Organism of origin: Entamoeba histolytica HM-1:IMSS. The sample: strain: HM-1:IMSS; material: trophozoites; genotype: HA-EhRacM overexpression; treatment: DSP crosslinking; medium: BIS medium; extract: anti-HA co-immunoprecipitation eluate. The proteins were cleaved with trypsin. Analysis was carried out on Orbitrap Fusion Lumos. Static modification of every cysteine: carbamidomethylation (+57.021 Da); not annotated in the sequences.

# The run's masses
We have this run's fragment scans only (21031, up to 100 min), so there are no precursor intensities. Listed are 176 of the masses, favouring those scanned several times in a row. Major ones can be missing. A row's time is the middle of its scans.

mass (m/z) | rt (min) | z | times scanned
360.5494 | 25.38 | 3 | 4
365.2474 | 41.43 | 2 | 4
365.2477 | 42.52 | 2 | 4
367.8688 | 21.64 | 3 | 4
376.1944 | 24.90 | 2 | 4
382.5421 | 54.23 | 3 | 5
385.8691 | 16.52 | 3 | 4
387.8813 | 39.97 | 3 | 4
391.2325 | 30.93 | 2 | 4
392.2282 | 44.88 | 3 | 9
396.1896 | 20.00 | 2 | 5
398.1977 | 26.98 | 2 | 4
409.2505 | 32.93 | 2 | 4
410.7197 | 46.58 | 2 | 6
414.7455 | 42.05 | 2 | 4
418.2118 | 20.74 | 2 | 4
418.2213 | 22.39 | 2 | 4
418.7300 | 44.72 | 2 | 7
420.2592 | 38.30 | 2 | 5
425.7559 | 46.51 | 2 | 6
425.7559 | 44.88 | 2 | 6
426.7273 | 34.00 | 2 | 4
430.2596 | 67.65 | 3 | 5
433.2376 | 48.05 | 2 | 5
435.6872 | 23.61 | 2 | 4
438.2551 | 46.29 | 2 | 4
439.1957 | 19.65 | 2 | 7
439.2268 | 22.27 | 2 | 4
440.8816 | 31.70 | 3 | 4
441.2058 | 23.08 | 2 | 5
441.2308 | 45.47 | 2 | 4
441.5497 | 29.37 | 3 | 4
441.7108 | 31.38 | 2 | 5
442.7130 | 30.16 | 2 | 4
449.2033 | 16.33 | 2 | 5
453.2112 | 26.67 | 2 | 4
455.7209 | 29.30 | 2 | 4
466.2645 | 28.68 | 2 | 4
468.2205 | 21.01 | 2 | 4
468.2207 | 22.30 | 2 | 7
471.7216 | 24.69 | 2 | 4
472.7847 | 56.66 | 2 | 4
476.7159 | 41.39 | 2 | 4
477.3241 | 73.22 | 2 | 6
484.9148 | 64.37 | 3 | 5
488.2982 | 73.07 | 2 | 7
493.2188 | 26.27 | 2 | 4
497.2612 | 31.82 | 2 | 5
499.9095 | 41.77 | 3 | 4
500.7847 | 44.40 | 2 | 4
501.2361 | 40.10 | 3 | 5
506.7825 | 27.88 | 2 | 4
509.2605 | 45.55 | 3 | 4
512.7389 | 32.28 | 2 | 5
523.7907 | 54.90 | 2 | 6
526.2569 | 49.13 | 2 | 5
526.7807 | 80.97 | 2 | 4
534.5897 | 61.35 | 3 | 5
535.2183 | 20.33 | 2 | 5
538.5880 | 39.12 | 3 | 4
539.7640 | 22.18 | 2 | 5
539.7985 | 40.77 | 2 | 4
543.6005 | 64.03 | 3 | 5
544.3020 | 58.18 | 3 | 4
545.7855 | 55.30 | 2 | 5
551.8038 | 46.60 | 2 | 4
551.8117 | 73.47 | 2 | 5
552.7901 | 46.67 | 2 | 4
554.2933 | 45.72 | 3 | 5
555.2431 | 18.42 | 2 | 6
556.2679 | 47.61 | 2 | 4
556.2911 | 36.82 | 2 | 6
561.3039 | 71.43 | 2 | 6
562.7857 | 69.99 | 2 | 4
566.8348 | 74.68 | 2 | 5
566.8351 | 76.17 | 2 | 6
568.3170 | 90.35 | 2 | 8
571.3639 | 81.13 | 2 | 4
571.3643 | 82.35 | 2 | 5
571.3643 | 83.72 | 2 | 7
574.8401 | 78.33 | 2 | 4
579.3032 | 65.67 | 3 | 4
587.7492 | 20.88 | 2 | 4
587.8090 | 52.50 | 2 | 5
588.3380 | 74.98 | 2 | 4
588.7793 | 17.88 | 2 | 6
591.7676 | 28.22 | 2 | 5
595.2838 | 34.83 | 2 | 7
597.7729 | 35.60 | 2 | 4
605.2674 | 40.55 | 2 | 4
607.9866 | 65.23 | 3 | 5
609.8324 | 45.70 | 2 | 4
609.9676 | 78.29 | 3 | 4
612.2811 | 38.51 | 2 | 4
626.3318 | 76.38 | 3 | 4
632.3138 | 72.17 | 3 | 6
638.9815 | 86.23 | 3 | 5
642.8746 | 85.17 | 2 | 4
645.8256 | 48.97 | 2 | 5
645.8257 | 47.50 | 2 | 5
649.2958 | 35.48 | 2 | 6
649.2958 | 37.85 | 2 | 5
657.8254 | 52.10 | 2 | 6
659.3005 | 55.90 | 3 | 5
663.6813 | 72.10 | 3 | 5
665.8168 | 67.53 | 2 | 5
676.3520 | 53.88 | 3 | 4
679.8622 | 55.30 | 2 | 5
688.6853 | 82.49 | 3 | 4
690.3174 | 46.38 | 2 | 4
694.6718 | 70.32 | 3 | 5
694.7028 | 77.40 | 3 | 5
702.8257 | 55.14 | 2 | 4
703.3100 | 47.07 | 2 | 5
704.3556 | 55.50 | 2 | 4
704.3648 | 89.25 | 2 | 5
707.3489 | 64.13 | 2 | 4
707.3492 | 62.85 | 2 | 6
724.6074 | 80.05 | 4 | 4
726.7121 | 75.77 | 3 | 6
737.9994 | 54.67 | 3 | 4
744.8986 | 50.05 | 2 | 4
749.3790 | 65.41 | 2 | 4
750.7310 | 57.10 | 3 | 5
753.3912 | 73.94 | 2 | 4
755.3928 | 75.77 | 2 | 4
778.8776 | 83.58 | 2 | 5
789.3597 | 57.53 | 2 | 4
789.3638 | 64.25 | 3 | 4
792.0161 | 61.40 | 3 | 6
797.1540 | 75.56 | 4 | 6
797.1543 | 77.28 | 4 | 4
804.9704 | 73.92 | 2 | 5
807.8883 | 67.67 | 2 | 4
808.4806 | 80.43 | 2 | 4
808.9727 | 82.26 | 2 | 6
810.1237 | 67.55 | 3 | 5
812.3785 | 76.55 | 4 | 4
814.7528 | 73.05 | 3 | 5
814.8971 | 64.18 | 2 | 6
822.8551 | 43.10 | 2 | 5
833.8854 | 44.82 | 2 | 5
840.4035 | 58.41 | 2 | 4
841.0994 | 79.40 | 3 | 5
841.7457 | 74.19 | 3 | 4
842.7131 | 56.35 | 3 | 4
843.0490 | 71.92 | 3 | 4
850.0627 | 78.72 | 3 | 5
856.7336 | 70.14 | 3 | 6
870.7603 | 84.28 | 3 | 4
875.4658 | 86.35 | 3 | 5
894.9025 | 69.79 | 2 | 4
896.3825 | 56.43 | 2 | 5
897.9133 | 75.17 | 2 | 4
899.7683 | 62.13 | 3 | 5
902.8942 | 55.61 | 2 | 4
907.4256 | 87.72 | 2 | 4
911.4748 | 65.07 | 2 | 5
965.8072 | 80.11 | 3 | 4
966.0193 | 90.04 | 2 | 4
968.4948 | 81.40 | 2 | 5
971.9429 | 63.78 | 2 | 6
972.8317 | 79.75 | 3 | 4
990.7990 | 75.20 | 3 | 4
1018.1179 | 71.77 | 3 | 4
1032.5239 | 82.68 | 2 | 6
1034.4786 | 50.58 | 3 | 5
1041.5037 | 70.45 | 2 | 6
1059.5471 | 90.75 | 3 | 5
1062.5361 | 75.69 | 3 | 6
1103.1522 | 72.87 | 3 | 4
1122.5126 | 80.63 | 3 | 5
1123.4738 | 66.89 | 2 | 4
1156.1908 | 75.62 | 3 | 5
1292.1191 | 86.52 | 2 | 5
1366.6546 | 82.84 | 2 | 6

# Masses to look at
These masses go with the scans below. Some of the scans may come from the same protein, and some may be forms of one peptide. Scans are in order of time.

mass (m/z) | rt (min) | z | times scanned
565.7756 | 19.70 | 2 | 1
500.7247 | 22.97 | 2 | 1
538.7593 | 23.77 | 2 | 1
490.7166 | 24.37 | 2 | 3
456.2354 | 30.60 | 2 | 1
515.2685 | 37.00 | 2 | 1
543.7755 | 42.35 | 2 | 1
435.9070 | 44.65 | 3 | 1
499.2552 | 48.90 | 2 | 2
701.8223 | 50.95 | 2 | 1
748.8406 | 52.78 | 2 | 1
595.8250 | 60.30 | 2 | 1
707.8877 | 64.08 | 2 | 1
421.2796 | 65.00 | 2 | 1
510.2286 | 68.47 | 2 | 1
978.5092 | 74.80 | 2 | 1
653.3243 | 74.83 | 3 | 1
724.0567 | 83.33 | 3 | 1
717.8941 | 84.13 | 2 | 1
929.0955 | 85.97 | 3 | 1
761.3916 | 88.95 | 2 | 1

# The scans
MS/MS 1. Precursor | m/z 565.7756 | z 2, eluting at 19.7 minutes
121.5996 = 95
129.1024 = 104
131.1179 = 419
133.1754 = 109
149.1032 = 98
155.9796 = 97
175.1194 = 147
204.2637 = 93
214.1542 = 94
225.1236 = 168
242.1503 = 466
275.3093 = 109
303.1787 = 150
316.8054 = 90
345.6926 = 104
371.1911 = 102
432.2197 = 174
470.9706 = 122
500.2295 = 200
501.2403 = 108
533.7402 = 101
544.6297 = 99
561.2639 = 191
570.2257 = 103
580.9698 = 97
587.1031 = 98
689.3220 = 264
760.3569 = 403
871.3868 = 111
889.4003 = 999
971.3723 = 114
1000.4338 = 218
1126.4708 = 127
Interpretation: LQEAQEEQR
P(correct): 99%
Lower-ranked matches: n/a
Protein: peptidylprolyl isomerase (EHI_178850, C4LUU9)
Marked peaks: 889.4003 y7, 242.1503 b2, 760.3569 y6, 689.3220 y5, 1000.4338 y8-NH3, 500.2295 y8-H2O++, 561.2639 y4, 432.2197 y3, 225.1236 b2-NH3, 303.1787 y2, 175.1194 y1, 871.3868 y7-H2O, 371.1911 b3, 214.1542 a2

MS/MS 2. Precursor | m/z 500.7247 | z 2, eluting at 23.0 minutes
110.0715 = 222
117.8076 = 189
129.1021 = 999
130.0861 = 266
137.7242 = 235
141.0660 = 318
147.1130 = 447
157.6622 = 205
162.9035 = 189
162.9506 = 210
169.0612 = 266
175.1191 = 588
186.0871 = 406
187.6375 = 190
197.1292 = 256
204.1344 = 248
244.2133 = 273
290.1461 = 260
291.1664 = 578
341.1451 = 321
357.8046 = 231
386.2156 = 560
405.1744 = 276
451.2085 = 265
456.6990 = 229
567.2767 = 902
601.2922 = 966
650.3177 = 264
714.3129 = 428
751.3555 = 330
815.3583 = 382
Interpretation: ANTM(ox)FESGK
P(correct): 99%
Lower-ranked matches: n/a
Protein: PCI domain containing protein (EHI_174890, C4LZL4)
Marked peaks: 129.1021 y1-H2O, 567.2767 y5, 291.1664 y3, 147.1130 y1, 714.3129 y6, 186.0871 b2, 815.3583 y7, 169.0612 b2-NH3, 130.0861 y1-NH3, 650.3177 y6-CH4SO, 204.1344 y2

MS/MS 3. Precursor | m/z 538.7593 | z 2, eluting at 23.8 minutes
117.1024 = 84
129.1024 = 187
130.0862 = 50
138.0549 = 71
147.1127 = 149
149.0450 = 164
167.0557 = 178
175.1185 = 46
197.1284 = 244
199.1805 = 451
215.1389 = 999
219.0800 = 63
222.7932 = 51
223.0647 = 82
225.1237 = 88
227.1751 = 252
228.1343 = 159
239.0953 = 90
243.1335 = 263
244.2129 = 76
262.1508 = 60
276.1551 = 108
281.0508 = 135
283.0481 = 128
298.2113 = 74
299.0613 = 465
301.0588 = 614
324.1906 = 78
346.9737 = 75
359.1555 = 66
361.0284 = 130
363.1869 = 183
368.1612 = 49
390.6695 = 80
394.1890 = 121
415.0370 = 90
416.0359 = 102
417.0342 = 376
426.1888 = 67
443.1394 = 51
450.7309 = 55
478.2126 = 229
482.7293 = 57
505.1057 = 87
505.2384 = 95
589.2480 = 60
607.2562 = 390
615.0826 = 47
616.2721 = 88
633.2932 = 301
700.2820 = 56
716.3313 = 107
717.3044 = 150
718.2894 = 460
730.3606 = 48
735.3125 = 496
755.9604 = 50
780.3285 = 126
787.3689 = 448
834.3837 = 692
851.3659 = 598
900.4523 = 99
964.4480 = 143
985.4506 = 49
Interpretation: EIVQEDSEK
P(correct): 99%
Lower-ranked matches: n/a
Protein: PCI domain containing protein (EHI_174890, C4LZL4)
Marked peaks: 215.1389 a2, 834.3837 y7, 735.3125 y6, 718.2894 y6-NH3, 607.2562 y5, 243.1335 b2, 478.2126 y4, 129.1024 y1-H2O, 363.1869 y3, 717.3044 y6-H2O, 147.1127 y1, 276.1551 y2, 225.1237 b2-H2O, 324.1906 b3-H2O, 359.1555 y6-H2O++, 589.2480 y5-H2O, 130.0862 y1-NH3, 368.1612 y6++

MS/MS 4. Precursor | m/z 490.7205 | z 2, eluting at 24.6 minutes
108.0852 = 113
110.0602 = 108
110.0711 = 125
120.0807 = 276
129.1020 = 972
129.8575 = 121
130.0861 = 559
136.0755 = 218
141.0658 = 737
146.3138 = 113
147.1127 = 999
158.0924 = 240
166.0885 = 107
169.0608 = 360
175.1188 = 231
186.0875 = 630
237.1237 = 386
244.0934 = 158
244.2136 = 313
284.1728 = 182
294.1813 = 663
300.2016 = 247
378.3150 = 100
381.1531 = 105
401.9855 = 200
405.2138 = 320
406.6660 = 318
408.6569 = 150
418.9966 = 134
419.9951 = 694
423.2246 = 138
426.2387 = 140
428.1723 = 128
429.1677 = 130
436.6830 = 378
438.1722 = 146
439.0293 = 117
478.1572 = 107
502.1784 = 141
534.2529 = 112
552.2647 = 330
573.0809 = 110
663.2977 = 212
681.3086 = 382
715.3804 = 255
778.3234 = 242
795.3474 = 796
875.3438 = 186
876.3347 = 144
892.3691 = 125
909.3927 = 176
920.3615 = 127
Interpretation: ANNEEEFK
P(correct): 99%
Lower-ranked matches: n/a
Protein: PCI domain containing protein (EHI_174890, C4LZL4)
Marked peaks: 147.1127 y1, 129.1020 y1-H2O, 795.3474 y6, 294.1813 y2, 186.0875 b2, 130.0861 y1-NH3, 681.3086 y5, 169.0608 b2-NH3, 552.2647 y4, 405.2138 y3-H2O, 120.0807 imm F, 778.3234 y6-NH3, 158.0924 a2, 663.2977 y5-H2O, 909.3927 y7, 244.0934 internal-NE, 502.1784 internal-NEEE, 423.2246 y3, 429.1677 b4, 892.3691 y7-NH3, 534.2529 y4-H2O

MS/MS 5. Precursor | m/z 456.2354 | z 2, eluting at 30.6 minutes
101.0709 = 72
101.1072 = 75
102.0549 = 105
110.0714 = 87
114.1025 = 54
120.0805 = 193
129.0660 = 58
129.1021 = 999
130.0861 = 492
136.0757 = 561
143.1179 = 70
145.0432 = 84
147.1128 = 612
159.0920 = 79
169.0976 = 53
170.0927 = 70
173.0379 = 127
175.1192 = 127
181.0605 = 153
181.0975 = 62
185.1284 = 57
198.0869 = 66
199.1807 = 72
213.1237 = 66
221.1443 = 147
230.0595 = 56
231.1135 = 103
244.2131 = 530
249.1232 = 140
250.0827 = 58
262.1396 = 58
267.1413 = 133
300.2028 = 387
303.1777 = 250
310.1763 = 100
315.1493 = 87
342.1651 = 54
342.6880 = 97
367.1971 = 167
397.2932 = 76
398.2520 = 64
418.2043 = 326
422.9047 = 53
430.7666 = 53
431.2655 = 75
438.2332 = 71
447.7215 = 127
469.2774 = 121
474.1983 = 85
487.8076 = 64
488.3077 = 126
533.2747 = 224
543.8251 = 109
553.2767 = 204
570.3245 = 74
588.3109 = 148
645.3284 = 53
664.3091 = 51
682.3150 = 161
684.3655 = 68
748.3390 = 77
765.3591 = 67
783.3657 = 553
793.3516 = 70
Interpretation: KTEWGYK
P(correct): 99%
Lower-ranked matches: n/a
Protein: PCI domain containing protein (EHI_174890, C4LZL4)
Marked peaks: 129.1021 y1-H2O, 147.1128 y1, 136.0757 imm Y, 783.3657 y6, 130.0861 y1-NH3, 553.2767 y4, 367.1971 y3, 682.3150 y5, 447.7215 parent-NH3++, 102.0549 imm E, 310.1763 y2, 474.1983 internal-TEWG, 159.0920 imm W, 101.1072 a1, 765.3591 b6, 213.1237 b2-NH3, 342.1651 b3-NH3, 664.3091 y5-H2O

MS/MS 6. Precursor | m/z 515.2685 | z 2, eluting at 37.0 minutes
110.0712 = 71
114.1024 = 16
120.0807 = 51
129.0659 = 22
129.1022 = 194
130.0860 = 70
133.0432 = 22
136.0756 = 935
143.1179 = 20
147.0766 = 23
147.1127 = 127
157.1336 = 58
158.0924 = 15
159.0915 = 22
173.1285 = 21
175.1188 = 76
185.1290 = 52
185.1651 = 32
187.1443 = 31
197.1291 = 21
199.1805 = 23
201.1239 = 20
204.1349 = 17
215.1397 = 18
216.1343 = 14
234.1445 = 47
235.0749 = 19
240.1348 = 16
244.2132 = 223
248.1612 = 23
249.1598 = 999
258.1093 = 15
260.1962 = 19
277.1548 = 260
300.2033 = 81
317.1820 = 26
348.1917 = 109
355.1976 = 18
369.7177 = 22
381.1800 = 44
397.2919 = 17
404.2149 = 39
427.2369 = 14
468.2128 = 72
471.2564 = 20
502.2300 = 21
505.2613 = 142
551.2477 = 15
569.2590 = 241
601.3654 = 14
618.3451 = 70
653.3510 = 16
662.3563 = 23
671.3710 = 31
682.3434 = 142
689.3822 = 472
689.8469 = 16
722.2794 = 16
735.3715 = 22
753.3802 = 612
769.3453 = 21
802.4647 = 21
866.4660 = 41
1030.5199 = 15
Interpretation: YIAITSM(ox)SK
P(correct): 99%
Lower-ranked matches: n/a
Protein: PCI domain containing protein (EHI_174890, C4LZL4)
Marked peaks: 249.1598 a2, 136.0756 imm Y, 753.3802 y7, 689.3822 y7-CH4SO, 277.1548 b2, 569.2590 y5, 129.1022 y1-H2O, 682.3434 y6, 505.2613 y5-CH4SO, 147.1127 y1, 348.1917 b3, 468.2128 y4, 130.0860 y1-NH3, 618.3451 y6-CH4SO, 157.1336 internal-IA-CO, 185.1290 internal-IA, 234.1445 y2, 381.1800 y3, 866.4660 y8, 404.2149 y4-CH4SO, 187.1443 internal-IT-CO, 317.1820 y3-CH4SO, 735.3715 y7-H2O, 802.4647 y8-CH4SO, 197.1291 internal-IT-H2O, 235.0749 internal-SM(ox), 215.1397 internal-IT, 551.2477 y5-H2O, 216.1343 y2-H2O

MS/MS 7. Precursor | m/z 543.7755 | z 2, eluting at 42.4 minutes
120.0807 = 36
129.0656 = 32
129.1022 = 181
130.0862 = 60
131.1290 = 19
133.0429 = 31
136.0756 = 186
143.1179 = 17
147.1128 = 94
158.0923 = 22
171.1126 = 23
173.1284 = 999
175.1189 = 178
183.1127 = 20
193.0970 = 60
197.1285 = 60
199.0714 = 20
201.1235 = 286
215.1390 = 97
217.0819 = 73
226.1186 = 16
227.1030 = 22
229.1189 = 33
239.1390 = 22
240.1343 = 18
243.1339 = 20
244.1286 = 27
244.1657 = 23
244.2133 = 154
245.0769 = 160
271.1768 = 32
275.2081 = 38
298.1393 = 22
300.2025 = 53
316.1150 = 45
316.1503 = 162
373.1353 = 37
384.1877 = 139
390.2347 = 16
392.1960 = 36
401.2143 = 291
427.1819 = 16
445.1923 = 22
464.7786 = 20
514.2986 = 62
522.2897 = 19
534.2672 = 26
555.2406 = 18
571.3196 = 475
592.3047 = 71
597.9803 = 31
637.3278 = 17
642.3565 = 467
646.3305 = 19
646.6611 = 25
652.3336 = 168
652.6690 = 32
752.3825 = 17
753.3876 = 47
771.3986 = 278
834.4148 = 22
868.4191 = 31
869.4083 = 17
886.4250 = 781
Interpretation: SLDEAGLPER
P(correct): 99%
Lower-ranked matches: n/a
Protein: PCI domain containing protein (EHI_174890, C4LZL4)
Marked peaks: 173.1284 a2, 886.4250 y8, 571.3196 y5, 642.3565 y6, 401.2143 y3, 201.1235 b2, 771.3986 y7, 175.1189 y1, 316.1503 b3, 245.0769 internal-DE, 384.1877 y3-NH3, 217.0819 internal-DE-CO, 514.2986 y4, 753.3876 y7-H2O, 316.1150 internal-DEA, 373.1353 internal-DEAG, 229.1189 internal-LD, 129.0656 internal-AG, 868.4191 y8-H2O, 171.1126 internal-GL, 298.1393 b3-H2O, 158.0923 y1-NH3, 227.1030 internal-PE, 445.1923 b4, 183.1127 b2-H2O, 555.2406 b6-H2O, 143.1179 internal-GL-CO, 427.1819 b4-H2O

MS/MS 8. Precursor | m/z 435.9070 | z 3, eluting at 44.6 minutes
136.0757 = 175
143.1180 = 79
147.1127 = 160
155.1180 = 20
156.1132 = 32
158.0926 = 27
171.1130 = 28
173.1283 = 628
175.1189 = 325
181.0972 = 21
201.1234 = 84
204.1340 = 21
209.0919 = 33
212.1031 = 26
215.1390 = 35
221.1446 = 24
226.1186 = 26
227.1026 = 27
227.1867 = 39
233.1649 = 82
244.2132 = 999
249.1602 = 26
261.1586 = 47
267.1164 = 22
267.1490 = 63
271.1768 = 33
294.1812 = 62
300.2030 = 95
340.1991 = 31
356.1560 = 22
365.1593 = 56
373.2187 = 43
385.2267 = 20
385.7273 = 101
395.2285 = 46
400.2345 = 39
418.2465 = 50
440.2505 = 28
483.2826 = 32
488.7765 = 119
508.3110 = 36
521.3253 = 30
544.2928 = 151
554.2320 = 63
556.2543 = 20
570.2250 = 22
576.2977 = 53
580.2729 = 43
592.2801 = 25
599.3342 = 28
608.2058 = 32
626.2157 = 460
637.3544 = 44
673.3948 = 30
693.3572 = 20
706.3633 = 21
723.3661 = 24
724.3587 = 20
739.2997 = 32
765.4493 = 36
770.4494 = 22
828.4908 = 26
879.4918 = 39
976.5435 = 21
Interpretation: SIEPNKEITFK
P(correct): 99%
Lower-ranked matches: n/a
Protein: peptidylprolyl isomerase (EHI_178850, C4LUU9)
Marked peaks: 173.1283 a2, 147.1127 y1, 544.2928 y9-H2O++, 488.7765 y8++, 201.1234 b2, 294.1812 y2, 395.2285 y3, 637.3544 y5, 879.4918 y7, 508.3110 y4, 765.4493 y6, 340.1991 internal-PNK, 440.2505 y7++, 976.5435 y8

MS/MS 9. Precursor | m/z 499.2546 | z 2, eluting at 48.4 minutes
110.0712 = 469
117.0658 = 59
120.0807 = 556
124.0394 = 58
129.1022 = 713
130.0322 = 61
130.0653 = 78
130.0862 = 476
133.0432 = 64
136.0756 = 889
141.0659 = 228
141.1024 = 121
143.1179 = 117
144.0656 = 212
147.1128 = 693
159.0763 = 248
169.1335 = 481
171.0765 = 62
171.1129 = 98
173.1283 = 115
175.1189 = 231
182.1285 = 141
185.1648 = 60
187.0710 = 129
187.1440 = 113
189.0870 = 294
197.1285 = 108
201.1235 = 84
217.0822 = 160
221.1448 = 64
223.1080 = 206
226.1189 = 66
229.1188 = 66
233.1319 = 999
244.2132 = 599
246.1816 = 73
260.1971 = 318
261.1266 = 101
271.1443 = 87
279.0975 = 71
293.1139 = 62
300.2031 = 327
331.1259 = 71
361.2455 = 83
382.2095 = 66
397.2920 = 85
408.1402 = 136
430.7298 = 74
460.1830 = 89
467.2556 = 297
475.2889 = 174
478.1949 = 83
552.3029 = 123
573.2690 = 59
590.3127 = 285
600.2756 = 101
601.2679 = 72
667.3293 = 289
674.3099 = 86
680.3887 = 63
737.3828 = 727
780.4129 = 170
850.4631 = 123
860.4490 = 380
Interpretation: M(ox)IFDNTLK
P(correct): 99%
Lower-ranked matches: n/a
Protein: PCI domain containing protein (EHI_174890, C4LZL4)
Marked peaks: 233.1319 a2, 737.3828 y6, 129.1022 y1-H2O, 147.1128 y1, 120.0807 imm F, 130.0862 y1-NH3, 260.1971 y2, 467.2556 parent-CH4SO++, 590.3127 y5, 475.2889 y4, 850.4631 y7, 197.1285 b2-CH4SO, 261.1266 b2, 674.3099 b6-CH4SO, 478.1949 internal-FDNT, 361.2455 y3, 331.1259 internal-DNT, 573.2690 b5-CH4SO

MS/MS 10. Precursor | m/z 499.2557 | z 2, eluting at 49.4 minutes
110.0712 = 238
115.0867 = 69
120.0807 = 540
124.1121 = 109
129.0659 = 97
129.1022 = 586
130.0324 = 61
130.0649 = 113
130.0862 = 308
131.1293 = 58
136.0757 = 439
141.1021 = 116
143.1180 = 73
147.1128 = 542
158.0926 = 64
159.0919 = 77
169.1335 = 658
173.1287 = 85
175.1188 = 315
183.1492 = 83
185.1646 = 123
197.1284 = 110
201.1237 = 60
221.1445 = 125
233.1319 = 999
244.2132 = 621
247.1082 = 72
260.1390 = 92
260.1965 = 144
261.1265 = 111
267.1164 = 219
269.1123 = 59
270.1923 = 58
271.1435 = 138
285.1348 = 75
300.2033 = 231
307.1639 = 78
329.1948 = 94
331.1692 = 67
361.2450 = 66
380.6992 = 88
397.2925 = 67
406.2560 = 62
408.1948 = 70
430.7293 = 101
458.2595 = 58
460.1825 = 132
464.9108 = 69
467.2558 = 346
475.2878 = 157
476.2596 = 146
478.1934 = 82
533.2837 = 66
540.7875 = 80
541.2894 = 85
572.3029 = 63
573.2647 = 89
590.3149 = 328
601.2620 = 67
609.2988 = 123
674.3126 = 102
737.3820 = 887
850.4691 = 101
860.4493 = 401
The same precursor as scan 9. Shared peaks include that scan's b2, y1, y2, y3, y4, y5, y6 and y7.
Interpretation: M(ox)IFDNTLK
P(correct): 99%
Lower-ranked matches: n/a
Protein: PCI domain containing protein (EHI_174890, C4LZL4)
Marked peaks: 233.1319 a2, 737.3820 y6, 129.1022 y1-H2O, 147.1128 y1, 120.0807 imm F, 467.2558 parent-CH4SO++, 590.3149 y5, 130.0862 y1-NH3, 475.2878 y4, 260.1965 y2, 261.1265 b2, 197.1284 b2-CH4SO, 674.3126 b6-CH4SO, 850.4691 y7, 573.2647 b5-CH4SO, 478.1934 internal-FDNT, 408.1948 b3, 361.2450 y3, 572.3029 y5-H2O, 458.2595 y4-NH3

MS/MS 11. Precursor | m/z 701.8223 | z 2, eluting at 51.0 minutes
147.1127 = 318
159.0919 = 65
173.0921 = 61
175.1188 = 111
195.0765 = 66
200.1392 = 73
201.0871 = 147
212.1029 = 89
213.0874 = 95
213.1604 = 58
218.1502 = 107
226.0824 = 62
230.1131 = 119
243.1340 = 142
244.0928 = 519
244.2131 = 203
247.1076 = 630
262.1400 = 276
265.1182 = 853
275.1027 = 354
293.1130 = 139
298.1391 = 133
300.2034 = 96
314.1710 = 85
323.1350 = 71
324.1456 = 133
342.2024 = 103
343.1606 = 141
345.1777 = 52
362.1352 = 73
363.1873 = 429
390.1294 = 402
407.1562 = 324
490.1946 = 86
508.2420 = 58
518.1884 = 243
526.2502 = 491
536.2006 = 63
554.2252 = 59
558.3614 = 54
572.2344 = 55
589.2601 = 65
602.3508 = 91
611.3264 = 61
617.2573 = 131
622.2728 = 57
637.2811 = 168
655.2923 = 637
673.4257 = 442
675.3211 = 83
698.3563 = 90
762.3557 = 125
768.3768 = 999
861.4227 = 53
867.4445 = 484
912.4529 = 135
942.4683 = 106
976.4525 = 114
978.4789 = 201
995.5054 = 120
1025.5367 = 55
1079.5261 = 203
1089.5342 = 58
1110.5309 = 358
Interpretation: EYDQVIEYTDK
P(correct): 99%
Lower-ranked matches: n/a
Protein: peptidylprolyl isomerase (EHI_178850, C4LUU9)
Marked peaks: 768.3768 y6, 265.1182 a2, 655.2923 y5, 244.0928 internal-DQ, 526.2502 y4, 867.4445 y7, 363.1873 y3, 390.1294 b3-H2O, 1110.5309 y9, 275.1027 b2-H2O, 407.1562 internal-YDQ, 147.1127 y1, 262.1400 y2, 518.1884 b4-H2O, 978.4789 y8-NH3, 637.2811 y5-H2O, 243.1340 internal-IE, 343.1606 internal-DQV, 293.1130 b2, 617.2573 b5-H2O, 995.5054 y8, 342.2024 internal-VIE, 536.2006 b4, 213.1604 internal-VI, 508.2420 y4-H2O, 345.1777 y3-H2O

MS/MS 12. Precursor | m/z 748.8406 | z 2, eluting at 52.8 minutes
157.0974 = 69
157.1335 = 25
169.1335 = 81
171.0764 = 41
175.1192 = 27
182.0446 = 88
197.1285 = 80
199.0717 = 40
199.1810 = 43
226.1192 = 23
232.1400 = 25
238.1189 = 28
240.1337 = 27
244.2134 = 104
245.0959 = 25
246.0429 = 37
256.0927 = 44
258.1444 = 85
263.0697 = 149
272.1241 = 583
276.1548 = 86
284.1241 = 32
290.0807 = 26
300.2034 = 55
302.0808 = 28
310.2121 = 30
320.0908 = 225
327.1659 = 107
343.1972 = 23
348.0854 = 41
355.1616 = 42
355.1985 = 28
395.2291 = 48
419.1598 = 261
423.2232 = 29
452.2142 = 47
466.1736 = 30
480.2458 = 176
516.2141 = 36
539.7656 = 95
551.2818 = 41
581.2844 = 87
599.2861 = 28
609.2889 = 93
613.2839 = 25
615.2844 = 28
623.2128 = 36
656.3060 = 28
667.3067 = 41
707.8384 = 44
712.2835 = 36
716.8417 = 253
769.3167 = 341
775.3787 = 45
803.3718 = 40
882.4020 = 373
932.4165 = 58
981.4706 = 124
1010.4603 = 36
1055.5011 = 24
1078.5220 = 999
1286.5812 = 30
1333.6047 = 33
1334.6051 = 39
Interpretation: VGDM(ox)PVICEGFEK
P(correct): 99%
Lower-ranked matches: n/a
Protein: peptidylprolyl isomerase (EHI_178850, C4LUU9)
Marked peaks: 1078.5220 y9, 272.1241 b3, 882.4020 y7, 769.3167 y6, 419.1598 b4, 716.8417 parent-CH4SO++, 320.0908 internal-GDM(ox), 480.2458 y4, 263.0697 internal-DM(ox), 981.4706 y8, 539.7656 y9++, 609.2889 y5, 581.2844 y10-CH4SO++, 276.1548 y2, 258.1444 y2-H2O, 169.1335 internal-PV-CO, 197.1285 internal-PV, 157.0974 b2, 452.2142 b5-CH4SO, 355.1616 b4-CH4SO, 551.2818 b6-CH4SO, 1334.6051 y12-CH4SO M+1, 516.2141 b5, 1010.4603 b10-CH4SO, 1333.6047 y12-CH4SO, 310.2121 internal-PVI, 423.2232 y3, 615.2844 b6, 656.3060 internal-PVICEG, 599.2861 internal-PVICE, 290.0807 internal-CE, 613.2839 y10++, 245.0959 internal-M(ox)P

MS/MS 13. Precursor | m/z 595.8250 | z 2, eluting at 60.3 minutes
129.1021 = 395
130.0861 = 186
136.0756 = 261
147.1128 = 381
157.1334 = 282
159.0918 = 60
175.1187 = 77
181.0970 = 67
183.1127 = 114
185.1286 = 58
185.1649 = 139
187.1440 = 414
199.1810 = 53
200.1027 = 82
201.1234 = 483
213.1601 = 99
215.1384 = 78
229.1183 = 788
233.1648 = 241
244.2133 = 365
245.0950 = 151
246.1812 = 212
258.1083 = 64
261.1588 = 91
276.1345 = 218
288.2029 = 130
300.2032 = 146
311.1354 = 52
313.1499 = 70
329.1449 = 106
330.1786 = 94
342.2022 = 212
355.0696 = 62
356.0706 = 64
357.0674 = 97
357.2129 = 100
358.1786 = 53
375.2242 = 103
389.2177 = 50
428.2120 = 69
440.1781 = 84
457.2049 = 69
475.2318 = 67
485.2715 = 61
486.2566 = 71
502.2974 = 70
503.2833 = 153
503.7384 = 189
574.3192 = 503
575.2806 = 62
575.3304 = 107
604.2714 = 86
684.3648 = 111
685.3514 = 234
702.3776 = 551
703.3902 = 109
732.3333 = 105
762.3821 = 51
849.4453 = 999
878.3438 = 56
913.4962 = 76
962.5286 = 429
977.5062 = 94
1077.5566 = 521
Interpretation: IDIFQAQEVK
P(correct): 99%
Lower-ranked matches: n/a
Protein: PCI domain containing protein (EHI_174890, C4LZL4)
Marked peaks: 849.4453 y7, 229.1183 b2, 702.3776 y6, 1077.5566 y9, 574.3192 y5, 201.1234 a2, 962.5286 y8, 129.1021 y1-H2O, 147.1128 y1, 233.1648 internal-IF-CO, 685.3514 y6-NH3, 276.1345 internal-FQ, 342.2022 b3, 246.1812 y2, 130.0861 y1-NH3, 503.2833 y4, 684.3648 y6-H2O, 329.1449 internal-AQE, 375.2242 y3, 357.2129 y3-H2O, 261.1588 internal-IF, 200.1027 internal-QA, 486.2566 y4-NH3, 428.2120 internal-AQEV, 457.2049 internal-QAQE, 475.2318 internal-FQAQ, 258.1083 internal-QE, 485.2715 y4-H2O, 311.1354 internal-AQE-H2O, 389.2177 internal-IFQ

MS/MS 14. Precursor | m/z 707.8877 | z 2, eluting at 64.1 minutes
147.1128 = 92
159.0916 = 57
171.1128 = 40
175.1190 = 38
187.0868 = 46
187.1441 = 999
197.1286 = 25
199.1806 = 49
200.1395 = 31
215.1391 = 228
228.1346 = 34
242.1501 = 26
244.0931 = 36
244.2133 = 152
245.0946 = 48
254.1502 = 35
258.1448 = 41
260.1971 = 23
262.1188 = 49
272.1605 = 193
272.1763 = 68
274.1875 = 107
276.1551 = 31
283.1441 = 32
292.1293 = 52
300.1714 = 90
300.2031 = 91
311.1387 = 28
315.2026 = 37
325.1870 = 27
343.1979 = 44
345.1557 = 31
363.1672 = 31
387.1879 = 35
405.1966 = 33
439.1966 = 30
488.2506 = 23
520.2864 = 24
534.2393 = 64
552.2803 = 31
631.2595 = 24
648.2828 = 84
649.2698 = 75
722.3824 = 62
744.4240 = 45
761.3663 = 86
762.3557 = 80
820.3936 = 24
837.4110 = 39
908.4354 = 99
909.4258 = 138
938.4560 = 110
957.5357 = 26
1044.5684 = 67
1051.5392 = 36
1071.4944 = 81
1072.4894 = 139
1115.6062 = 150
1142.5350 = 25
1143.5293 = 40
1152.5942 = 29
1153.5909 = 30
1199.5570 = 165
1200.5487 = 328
Interpretation: LWASNVNEQLLK
P(correct): 90%
Lower-ranked matches: n/a
Protein: Uncharacterized protein (EHI_182650, C4LV46)
Marked peaks: 1115.6062 y10, 147.1128 y1, 300.1714 b2, 272.1763 a2, 1044.5684 y9, 159.0916 imm W, 744.4240 y6, 957.5357 y8, 260.1971 y2
Apparently also in the isolation window: TLGAYFINEEEK [z=2] - 215.1391 b2, 272.1605 b3, 276.1551 y2, 343.1979 b4, 405.1966 y3, 534.2393 y4, 648.2828 y5, 761.3663 y6, 908.4354 y7, 1071.4944 y8, 1142.5350 y9, 1199.5570 y10

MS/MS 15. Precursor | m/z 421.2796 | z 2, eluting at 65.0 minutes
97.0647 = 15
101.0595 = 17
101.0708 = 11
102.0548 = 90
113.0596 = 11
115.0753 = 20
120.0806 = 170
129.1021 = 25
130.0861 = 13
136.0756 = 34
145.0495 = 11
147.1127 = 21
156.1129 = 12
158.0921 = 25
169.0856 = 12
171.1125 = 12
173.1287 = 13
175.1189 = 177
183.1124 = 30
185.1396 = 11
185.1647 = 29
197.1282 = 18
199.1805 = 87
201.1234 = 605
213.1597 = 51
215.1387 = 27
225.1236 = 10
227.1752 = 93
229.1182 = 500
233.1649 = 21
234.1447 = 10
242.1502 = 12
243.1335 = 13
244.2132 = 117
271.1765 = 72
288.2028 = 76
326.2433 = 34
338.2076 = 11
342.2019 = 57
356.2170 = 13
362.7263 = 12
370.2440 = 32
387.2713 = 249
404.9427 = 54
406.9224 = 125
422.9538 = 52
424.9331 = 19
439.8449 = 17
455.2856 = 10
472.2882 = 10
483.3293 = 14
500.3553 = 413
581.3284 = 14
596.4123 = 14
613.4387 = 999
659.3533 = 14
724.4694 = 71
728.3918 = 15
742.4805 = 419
Interpretation: VELLVLR
P(correct): 99%
Lower-ranked matches: n/a
Protein: PCI domain containing protein (EHI_174890, C4LZL4)
Marked peaks: 613.4387 y5, 201.1234 a2, 229.1182 b2, 742.4805 y6, 500.3553 y4, 387.2713 y3, 175.1189 y1, 227.1752 internal-LL, 102.0548 imm E, 199.1805 internal-LL-CO, 288.2028 y2, 271.1765 y2-NH3, 724.4694 y6-H2O, 342.2019 b3, 213.1597 internal-LV, 326.2433 internal-LLV, 370.2440 y3-NH3, 185.1647 internal-LV-CO, 215.1387 internal-EL-CO, 158.0921 y1-NH3, 596.4123 y5-NH3, 483.3293 y4-NH3, 243.1335 internal-EL, 356.2170 internal-ELL, 338.2076 internal-ELL-H2O, 225.1236 internal-EL-H2O, 455.2856 b4

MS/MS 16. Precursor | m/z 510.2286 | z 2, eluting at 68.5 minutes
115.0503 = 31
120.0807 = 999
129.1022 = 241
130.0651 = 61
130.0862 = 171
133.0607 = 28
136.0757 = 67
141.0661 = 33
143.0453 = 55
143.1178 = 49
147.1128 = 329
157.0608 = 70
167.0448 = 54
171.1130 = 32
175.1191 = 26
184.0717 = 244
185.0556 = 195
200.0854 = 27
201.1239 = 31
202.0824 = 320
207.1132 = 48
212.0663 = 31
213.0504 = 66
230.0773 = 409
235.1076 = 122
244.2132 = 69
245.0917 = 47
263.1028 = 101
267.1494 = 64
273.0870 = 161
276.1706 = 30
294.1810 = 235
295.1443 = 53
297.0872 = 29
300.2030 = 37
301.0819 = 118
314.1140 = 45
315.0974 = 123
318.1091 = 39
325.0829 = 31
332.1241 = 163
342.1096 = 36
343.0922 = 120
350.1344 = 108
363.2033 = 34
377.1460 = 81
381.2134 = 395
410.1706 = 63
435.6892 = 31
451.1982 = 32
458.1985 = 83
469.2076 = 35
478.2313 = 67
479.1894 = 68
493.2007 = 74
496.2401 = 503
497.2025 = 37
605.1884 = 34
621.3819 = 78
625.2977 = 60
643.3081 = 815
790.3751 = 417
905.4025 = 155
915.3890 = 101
Interpretation: NDFFDSFK
P(correct): 99%
Lower-ranked matches: n/a
Protein: PCI domain containing protein (EHI_174890, C4LZL4)
Marked peaks: 120.0807 imm F, 643.3081 y5, 496.2401 y4, 790.3751 y6, 230.0773 b2, 381.2134 y3, 147.1128 y1, 202.0824 a2, 129.1022 y1-H2O, 294.1810 y2, 130.0862 y1-NH3, 332.1241 internal-FDS-H2O, 905.4025 y7, 235.1076 internal-SF, 350.1344 internal-FDS, 263.1028 internal-DF, 377.1460 b3, 478.2313 y4-H2O, 213.0504 b2-NH3, 267.1494 internal-FF-CO, 410.1706 internal-DFF, 625.2977 y5-H2O, 295.1443 internal-FF, 207.1132 internal-SF-CO, 497.2025 internal-FFDS, 363.2033 y3-H2O, 212.0663 b2-H2O, 276.1706 y2-H2O

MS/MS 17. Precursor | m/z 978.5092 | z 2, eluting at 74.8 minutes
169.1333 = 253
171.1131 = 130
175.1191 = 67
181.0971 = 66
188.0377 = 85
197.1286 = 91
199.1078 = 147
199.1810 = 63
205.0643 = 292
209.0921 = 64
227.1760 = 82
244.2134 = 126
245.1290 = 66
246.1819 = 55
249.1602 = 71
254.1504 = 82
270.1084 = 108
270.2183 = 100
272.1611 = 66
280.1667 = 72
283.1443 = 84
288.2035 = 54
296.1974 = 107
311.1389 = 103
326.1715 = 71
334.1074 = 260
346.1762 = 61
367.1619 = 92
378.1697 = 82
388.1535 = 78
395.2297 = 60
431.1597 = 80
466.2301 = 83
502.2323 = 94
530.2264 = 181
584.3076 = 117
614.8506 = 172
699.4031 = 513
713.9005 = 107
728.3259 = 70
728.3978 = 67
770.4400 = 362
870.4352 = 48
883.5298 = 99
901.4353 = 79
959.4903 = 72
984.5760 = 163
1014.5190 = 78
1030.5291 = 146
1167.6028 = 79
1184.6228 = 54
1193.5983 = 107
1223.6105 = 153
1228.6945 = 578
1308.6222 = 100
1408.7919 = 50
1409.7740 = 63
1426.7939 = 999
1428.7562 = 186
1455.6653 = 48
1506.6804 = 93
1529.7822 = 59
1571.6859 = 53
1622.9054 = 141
Interpretation: GM(ox)EPVPTPFTIAPENIVK
P(correct): 99%
Lower-ranked matches: n/a
Protein: peptidylprolyl isomerase (EHI_178850, C4LUU9)
Marked peaks: 1426.7939 y13, 1228.6945 y11, 699.4031 y6, 770.4400 y7, 205.0643 b2, 334.1074 b3, 169.1333 internal-PV-CO, 530.2264 b5, 614.8506 y11++, 984.5760 y9, 199.1078 internal-PT, 1622.9054 y15, 171.1131 internal-PT-CO, 270.1084 b3-CH4SO, 713.9005 y13++, 883.5298 y8, 502.2323 a5, 367.1619 b4-CH4SO, 197.1286 internal-PV, 466.2301 b5-CH4SO, 431.1597 b4, 326.1715 internal-EPV, 728.3259 b7, 181.0971 internal-PT-H2O, 245.1290 internal-PF, 1409.7740 y13-NH3, 346.1762 internal-TPF, 395.2297 internal-PVPT, 246.1819 y2, 1408.7919 y13-H2O

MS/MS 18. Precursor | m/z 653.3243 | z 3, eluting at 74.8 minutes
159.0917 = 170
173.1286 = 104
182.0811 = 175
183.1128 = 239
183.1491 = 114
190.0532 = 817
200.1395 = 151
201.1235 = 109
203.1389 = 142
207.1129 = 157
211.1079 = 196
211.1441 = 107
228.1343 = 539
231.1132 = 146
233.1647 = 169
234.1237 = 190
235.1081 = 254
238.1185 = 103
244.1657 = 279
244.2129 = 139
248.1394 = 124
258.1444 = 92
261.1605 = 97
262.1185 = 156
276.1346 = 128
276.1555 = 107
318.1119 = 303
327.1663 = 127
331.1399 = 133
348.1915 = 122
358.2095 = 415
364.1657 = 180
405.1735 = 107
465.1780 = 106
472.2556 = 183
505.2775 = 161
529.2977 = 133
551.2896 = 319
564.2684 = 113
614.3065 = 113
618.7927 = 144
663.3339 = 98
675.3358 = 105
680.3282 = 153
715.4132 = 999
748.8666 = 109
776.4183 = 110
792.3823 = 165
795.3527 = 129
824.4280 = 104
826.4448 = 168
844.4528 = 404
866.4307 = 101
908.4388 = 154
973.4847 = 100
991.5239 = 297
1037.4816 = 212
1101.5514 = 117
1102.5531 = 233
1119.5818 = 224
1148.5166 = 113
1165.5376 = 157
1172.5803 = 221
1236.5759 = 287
Interpretation: INFSFLAQELDM(ox)KEEK
P(correct): 99%
Lower-ranked matches: n/a
Protein: PCI domain containing protein (EHI_174890, C4LZL4)
Marked peaks: 228.1343 b2, 1236.5759 y10, 1172.5803 y10-CH4SO, 1037.4816 y8, 211.1079 b2-NH3, 792.3823 y13++, 1165.5376 y9, 908.4388 y7, 680.3282 y5, 200.1395 a2, 618.7927 y10++, 795.3527 y6, 348.1915 internal-SFL, 1148.5166 y9-NH3, 748.8666 y12++, 276.1555 y2, 675.3358 y11++, 973.4847 y8-CH4SO, 258.1444 y2-H2O

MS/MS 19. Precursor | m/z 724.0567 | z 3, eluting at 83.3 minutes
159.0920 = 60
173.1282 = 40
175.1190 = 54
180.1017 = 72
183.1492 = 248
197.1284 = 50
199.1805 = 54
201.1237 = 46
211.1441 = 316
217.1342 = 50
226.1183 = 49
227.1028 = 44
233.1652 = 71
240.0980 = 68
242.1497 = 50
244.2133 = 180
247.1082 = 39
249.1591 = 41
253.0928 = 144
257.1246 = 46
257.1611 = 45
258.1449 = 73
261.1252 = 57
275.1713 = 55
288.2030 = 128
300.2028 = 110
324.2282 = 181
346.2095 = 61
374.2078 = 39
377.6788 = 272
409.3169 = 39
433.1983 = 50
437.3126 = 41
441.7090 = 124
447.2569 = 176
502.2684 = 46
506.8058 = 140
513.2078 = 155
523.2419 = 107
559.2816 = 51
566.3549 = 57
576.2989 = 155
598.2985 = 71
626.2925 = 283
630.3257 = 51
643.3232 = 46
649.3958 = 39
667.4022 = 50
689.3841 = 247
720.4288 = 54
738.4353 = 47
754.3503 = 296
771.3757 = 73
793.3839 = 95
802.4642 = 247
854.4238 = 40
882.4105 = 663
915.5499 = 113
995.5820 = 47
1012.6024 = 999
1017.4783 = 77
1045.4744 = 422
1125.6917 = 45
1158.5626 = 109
Interpretation: DHPYIQQYIPLLIETAQK
P(correct): 99%
Lower-ranked matches: n/a
Protein: PCI domain containing protein (EHI_174890, C4LZL4)
Marked peaks: 1012.6024 y9, 882.4105 b7, 1045.4744 b8, 211.1441 internal-IP, 754.3503 b6, 626.2925 b5, 377.6788 b6++, 183.1492 internal-IP-CO, 689.3841 y6, 802.4642 y7, 324.2282 internal-IPL, 447.2569 y4, 576.2989 y5, 513.2078 b4, 253.0928 b2, 506.8058 y9++, 441.7090 b7++, 915.5499 y8, 1158.5626 b9, 523.2419 b8++, 793.3839 internal-PYIQQY, 1017.4783 a8, 258.1449 y2-NH3, 598.2985 a5, 346.2095 y3, 261.1252 internal-PY, 566.3549 internal-PLLIE, 275.1713 y2, 630.3257 internal-PYIQQ, 433.1983 b7-NH3++, 667.4022 internal-PLLIET, 242.1497 internal-IQ, 995.5820 y9-NH3, 502.2684 internal-PYIQ, 257.1246 internal-QQ, 257.1611 y2-H2O, 1125.6917 y10, 437.3126 internal-IPLL, 374.2078 internal-PYI

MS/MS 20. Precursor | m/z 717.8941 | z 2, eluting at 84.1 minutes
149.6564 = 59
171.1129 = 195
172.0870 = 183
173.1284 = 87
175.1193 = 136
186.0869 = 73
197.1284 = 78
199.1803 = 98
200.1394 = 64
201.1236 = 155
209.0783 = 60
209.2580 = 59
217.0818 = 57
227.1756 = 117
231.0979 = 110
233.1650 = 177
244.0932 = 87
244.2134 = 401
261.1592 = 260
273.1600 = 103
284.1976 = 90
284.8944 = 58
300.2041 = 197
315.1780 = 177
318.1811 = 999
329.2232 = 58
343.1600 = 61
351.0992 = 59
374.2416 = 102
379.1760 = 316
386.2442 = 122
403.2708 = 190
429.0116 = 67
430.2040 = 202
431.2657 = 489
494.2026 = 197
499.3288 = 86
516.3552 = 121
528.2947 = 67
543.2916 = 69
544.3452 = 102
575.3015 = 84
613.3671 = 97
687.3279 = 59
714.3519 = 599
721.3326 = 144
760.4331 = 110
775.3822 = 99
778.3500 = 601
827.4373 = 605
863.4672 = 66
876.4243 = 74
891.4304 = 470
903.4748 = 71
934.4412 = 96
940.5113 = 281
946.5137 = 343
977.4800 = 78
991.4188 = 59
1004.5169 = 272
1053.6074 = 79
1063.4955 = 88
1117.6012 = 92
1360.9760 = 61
Interpretation: GLFLILGNIN(deam)GM(ox)R
P(correct): 99%
Lower-ranked matches: n/a
Protein: PCI domain containing protein (EHI_174890, C4LZL4)
Marked peaks: 318.1811 b3, 827.4373 y8-CH4SO, 778.3500 y7, 714.3519 y7-CH4SO, 431.2657 b4, 891.4304 y8, 379.1760 y3, 1004.5169 y9, 430.2040 y4-CH4SO, 494.2026 y4, 171.1129 b2, 403.2708 a4, 315.1780 y3-CH4SO, 721.3326 y6, 175.1193 y1, 516.3552 a5, 544.3452 b5, 374.2416 internal-LFL, 1117.6012 y10, 284.1976 internal-ILG, 1053.6074 y10-CH4SO, 543.2916 y5-CH4SO, 343.1600 internal-NIN(deam)

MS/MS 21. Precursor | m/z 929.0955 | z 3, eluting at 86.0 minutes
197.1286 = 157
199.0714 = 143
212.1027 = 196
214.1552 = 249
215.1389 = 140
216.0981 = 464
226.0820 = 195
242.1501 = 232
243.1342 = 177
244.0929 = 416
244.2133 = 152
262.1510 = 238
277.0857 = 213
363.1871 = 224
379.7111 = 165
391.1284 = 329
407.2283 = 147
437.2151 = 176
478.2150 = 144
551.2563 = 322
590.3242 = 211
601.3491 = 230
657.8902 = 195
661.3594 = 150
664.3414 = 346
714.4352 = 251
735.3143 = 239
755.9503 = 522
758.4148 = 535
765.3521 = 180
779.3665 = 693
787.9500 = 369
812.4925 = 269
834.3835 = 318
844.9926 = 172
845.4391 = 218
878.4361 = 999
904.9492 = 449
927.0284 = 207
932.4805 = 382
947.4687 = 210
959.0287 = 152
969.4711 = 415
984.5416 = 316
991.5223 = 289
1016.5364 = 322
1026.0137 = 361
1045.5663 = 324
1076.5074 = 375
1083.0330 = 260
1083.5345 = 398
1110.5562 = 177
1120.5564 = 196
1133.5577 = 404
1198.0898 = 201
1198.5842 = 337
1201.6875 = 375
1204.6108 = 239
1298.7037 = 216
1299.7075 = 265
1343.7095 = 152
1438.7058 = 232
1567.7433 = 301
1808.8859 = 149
Relative to scan 3, the neutral mass is about 1708.76 Da heavier. Shared peaks include scan 3's y3, y4, y6 and y7.
Interpretation: NEM(ox)ETNLEGAIESFKEIVQEDSEK
P(correct): 99%
Lower-ranked matches: n/a
Protein: PCI domain containing protein (EHI_174890, C4LZL4)
Marked peaks: 216.0981 a2, 904.9492 y16++, 244.0929 b2, 969.4711 y17++, 1133.5577 y20++, 1083.5345 y19++ M+1, 1076.5074 y9, 1026.0137 y18++, 1198.5842 y21++ M+1, 391.1284 b3, 834.3835 y7, 1567.7433 y13, 1083.0330 y19++, 735.3143 y6, 1204.6108 y10, 1438.7058 y12, 242.1501 internal-GAI, 363.1871 y3, 947.4687 y8, 1198.0898 y21++, 226.0820 b2-H2O, 1808.8859 y16, 478.2150 y4

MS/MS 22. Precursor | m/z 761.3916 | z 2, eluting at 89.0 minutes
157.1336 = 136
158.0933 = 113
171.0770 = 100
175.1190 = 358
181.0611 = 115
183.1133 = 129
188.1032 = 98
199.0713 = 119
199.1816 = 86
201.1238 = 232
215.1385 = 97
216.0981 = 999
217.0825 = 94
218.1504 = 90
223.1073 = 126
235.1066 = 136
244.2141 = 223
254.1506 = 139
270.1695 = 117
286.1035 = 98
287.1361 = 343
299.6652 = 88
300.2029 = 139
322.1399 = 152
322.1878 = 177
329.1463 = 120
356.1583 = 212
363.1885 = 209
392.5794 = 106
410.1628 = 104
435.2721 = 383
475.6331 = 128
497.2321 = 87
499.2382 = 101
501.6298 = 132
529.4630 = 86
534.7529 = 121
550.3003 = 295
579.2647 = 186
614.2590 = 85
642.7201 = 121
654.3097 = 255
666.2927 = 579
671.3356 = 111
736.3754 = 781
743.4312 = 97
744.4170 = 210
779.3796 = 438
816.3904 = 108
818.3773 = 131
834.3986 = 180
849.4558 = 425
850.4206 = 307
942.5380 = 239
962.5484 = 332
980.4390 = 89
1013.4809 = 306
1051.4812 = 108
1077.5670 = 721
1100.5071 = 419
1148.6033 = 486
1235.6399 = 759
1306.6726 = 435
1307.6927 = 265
Interpretation: TNASADLIWDLFR
P(correct): 99%
Lower-ranked matches: n/a
Protein: tRNA (guanine(26)-N(2))-dimethyltransferase (EHI_148760, C4LT44)
Marked peaks: 216.0981 b2, 736.3754 y5, 1235.6399 y10, 1077.5670 y8, 1148.6033 y9, 1306.6726 y11, 849.4558 y6, 435.2721 y3, 175.1190 y1, 287.1361 b3, 962.5484 y7, 550.3003 y4, 356.1583 b4-H2O, 322.1878 y2, 199.0713 b2-NH3, 158.0933 y1-NH3, 188.1032 a2
Apparently also in the isolation window: QSLDNLYYALSYALSSESEK [z=3] - 363.1885 y3, 579.2647 y5, 666.2927 y6, 671.3356 b6, 779.3796 y7, 834.3986 b7, 850.4206 y8, 1013.4809 y9, 1100.5071 y10

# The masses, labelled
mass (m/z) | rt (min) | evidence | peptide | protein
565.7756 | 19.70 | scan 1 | LQEAQEEQR | peptidylprolyl isomerase (C4LUU9)
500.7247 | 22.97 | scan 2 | ANTM(ox)FESGK | PCI domain containing protein (C4LZL4)
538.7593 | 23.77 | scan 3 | EIVQEDSEK | PCI domain containing protein (C4LZL4)
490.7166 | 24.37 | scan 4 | ANNEEEFK | PCI domain containing protein (C4LZL4)
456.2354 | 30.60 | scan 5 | KTEWGYK | PCI domain containing protein (C4LZL4)
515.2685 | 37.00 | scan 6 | YIAITSM(ox)SK | PCI domain containing protein (C4LZL4)
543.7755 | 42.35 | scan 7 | SLDEAGLPER | PCI domain containing protein (C4LZL4)
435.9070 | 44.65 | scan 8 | SIEPNKEITFK | peptidylprolyl isomerase (C4LUU9)
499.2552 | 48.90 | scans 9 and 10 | M(ox)IFDNTLK | PCI domain containing protein (C4LZL4)
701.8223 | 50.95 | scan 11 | EYDQVIEYTDK | peptidylprolyl isomerase (C4LUU9)
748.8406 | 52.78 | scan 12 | VGDM(ox)PVICEGFEK | peptidylprolyl isomerase (C4LUU9)
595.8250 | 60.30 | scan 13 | IDIFQAQEVK | PCI domain containing protein (C4LZL4)
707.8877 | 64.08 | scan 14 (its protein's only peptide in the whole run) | LWASNVNEQLLK | Uncharacterized protein (C4LV46) (rests on one peptide)
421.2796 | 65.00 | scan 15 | VELLVLR | PCI domain containing protein (C4LZL4)
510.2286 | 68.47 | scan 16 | NDFFDSFK | PCI domain containing protein (C4LZL4)
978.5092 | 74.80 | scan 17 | GM(ox)EPVPTPFTIAPENIVK | peptidylprolyl isomerase (C4LUU9)
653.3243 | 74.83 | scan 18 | INFSFLAQELDM(ox)KEEK | PCI domain containing protein (C4LZL4)
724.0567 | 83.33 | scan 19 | DHPYIQQYIPLLIETAQK | PCI domain containing protein (C4LZL4)
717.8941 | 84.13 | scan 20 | GLFLILGNIN(deam)GM(ox)R | PCI domain containing protein (C4LZL4)
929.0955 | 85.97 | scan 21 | NEM(ox)ETNLEGAIESFKEIVQEDSEK | PCI domain containing protein (C4LZL4)
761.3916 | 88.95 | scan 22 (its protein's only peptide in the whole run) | TNASADLIWDLFR | tRNA (guanine(26)-N(2))-dimethyltransferase (C4LT44) (rests on one peptide)

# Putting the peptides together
- Scans 1, 8, 11, 12 and 17: 5 peptides of peptidylprolyl isomerase (EHI_178850, C4LUU9). These scans cover residues 99-111, 141-151, 156-173, 239-249 and 336-344 of its 394 residues.
- Scans 2, 3, 4, 5, 6, 7, 9, 10, 13, 15, 16, 18, 19, 20 and 21: 14 peptides of PCI domain containing protein (EHI_174890, C4LZL4). These scans cover residues 32-62, 74-81, 102-114, 147-155, 247-264, 282-291, 330-347, 360-390 and 413-421 of its 429 residues.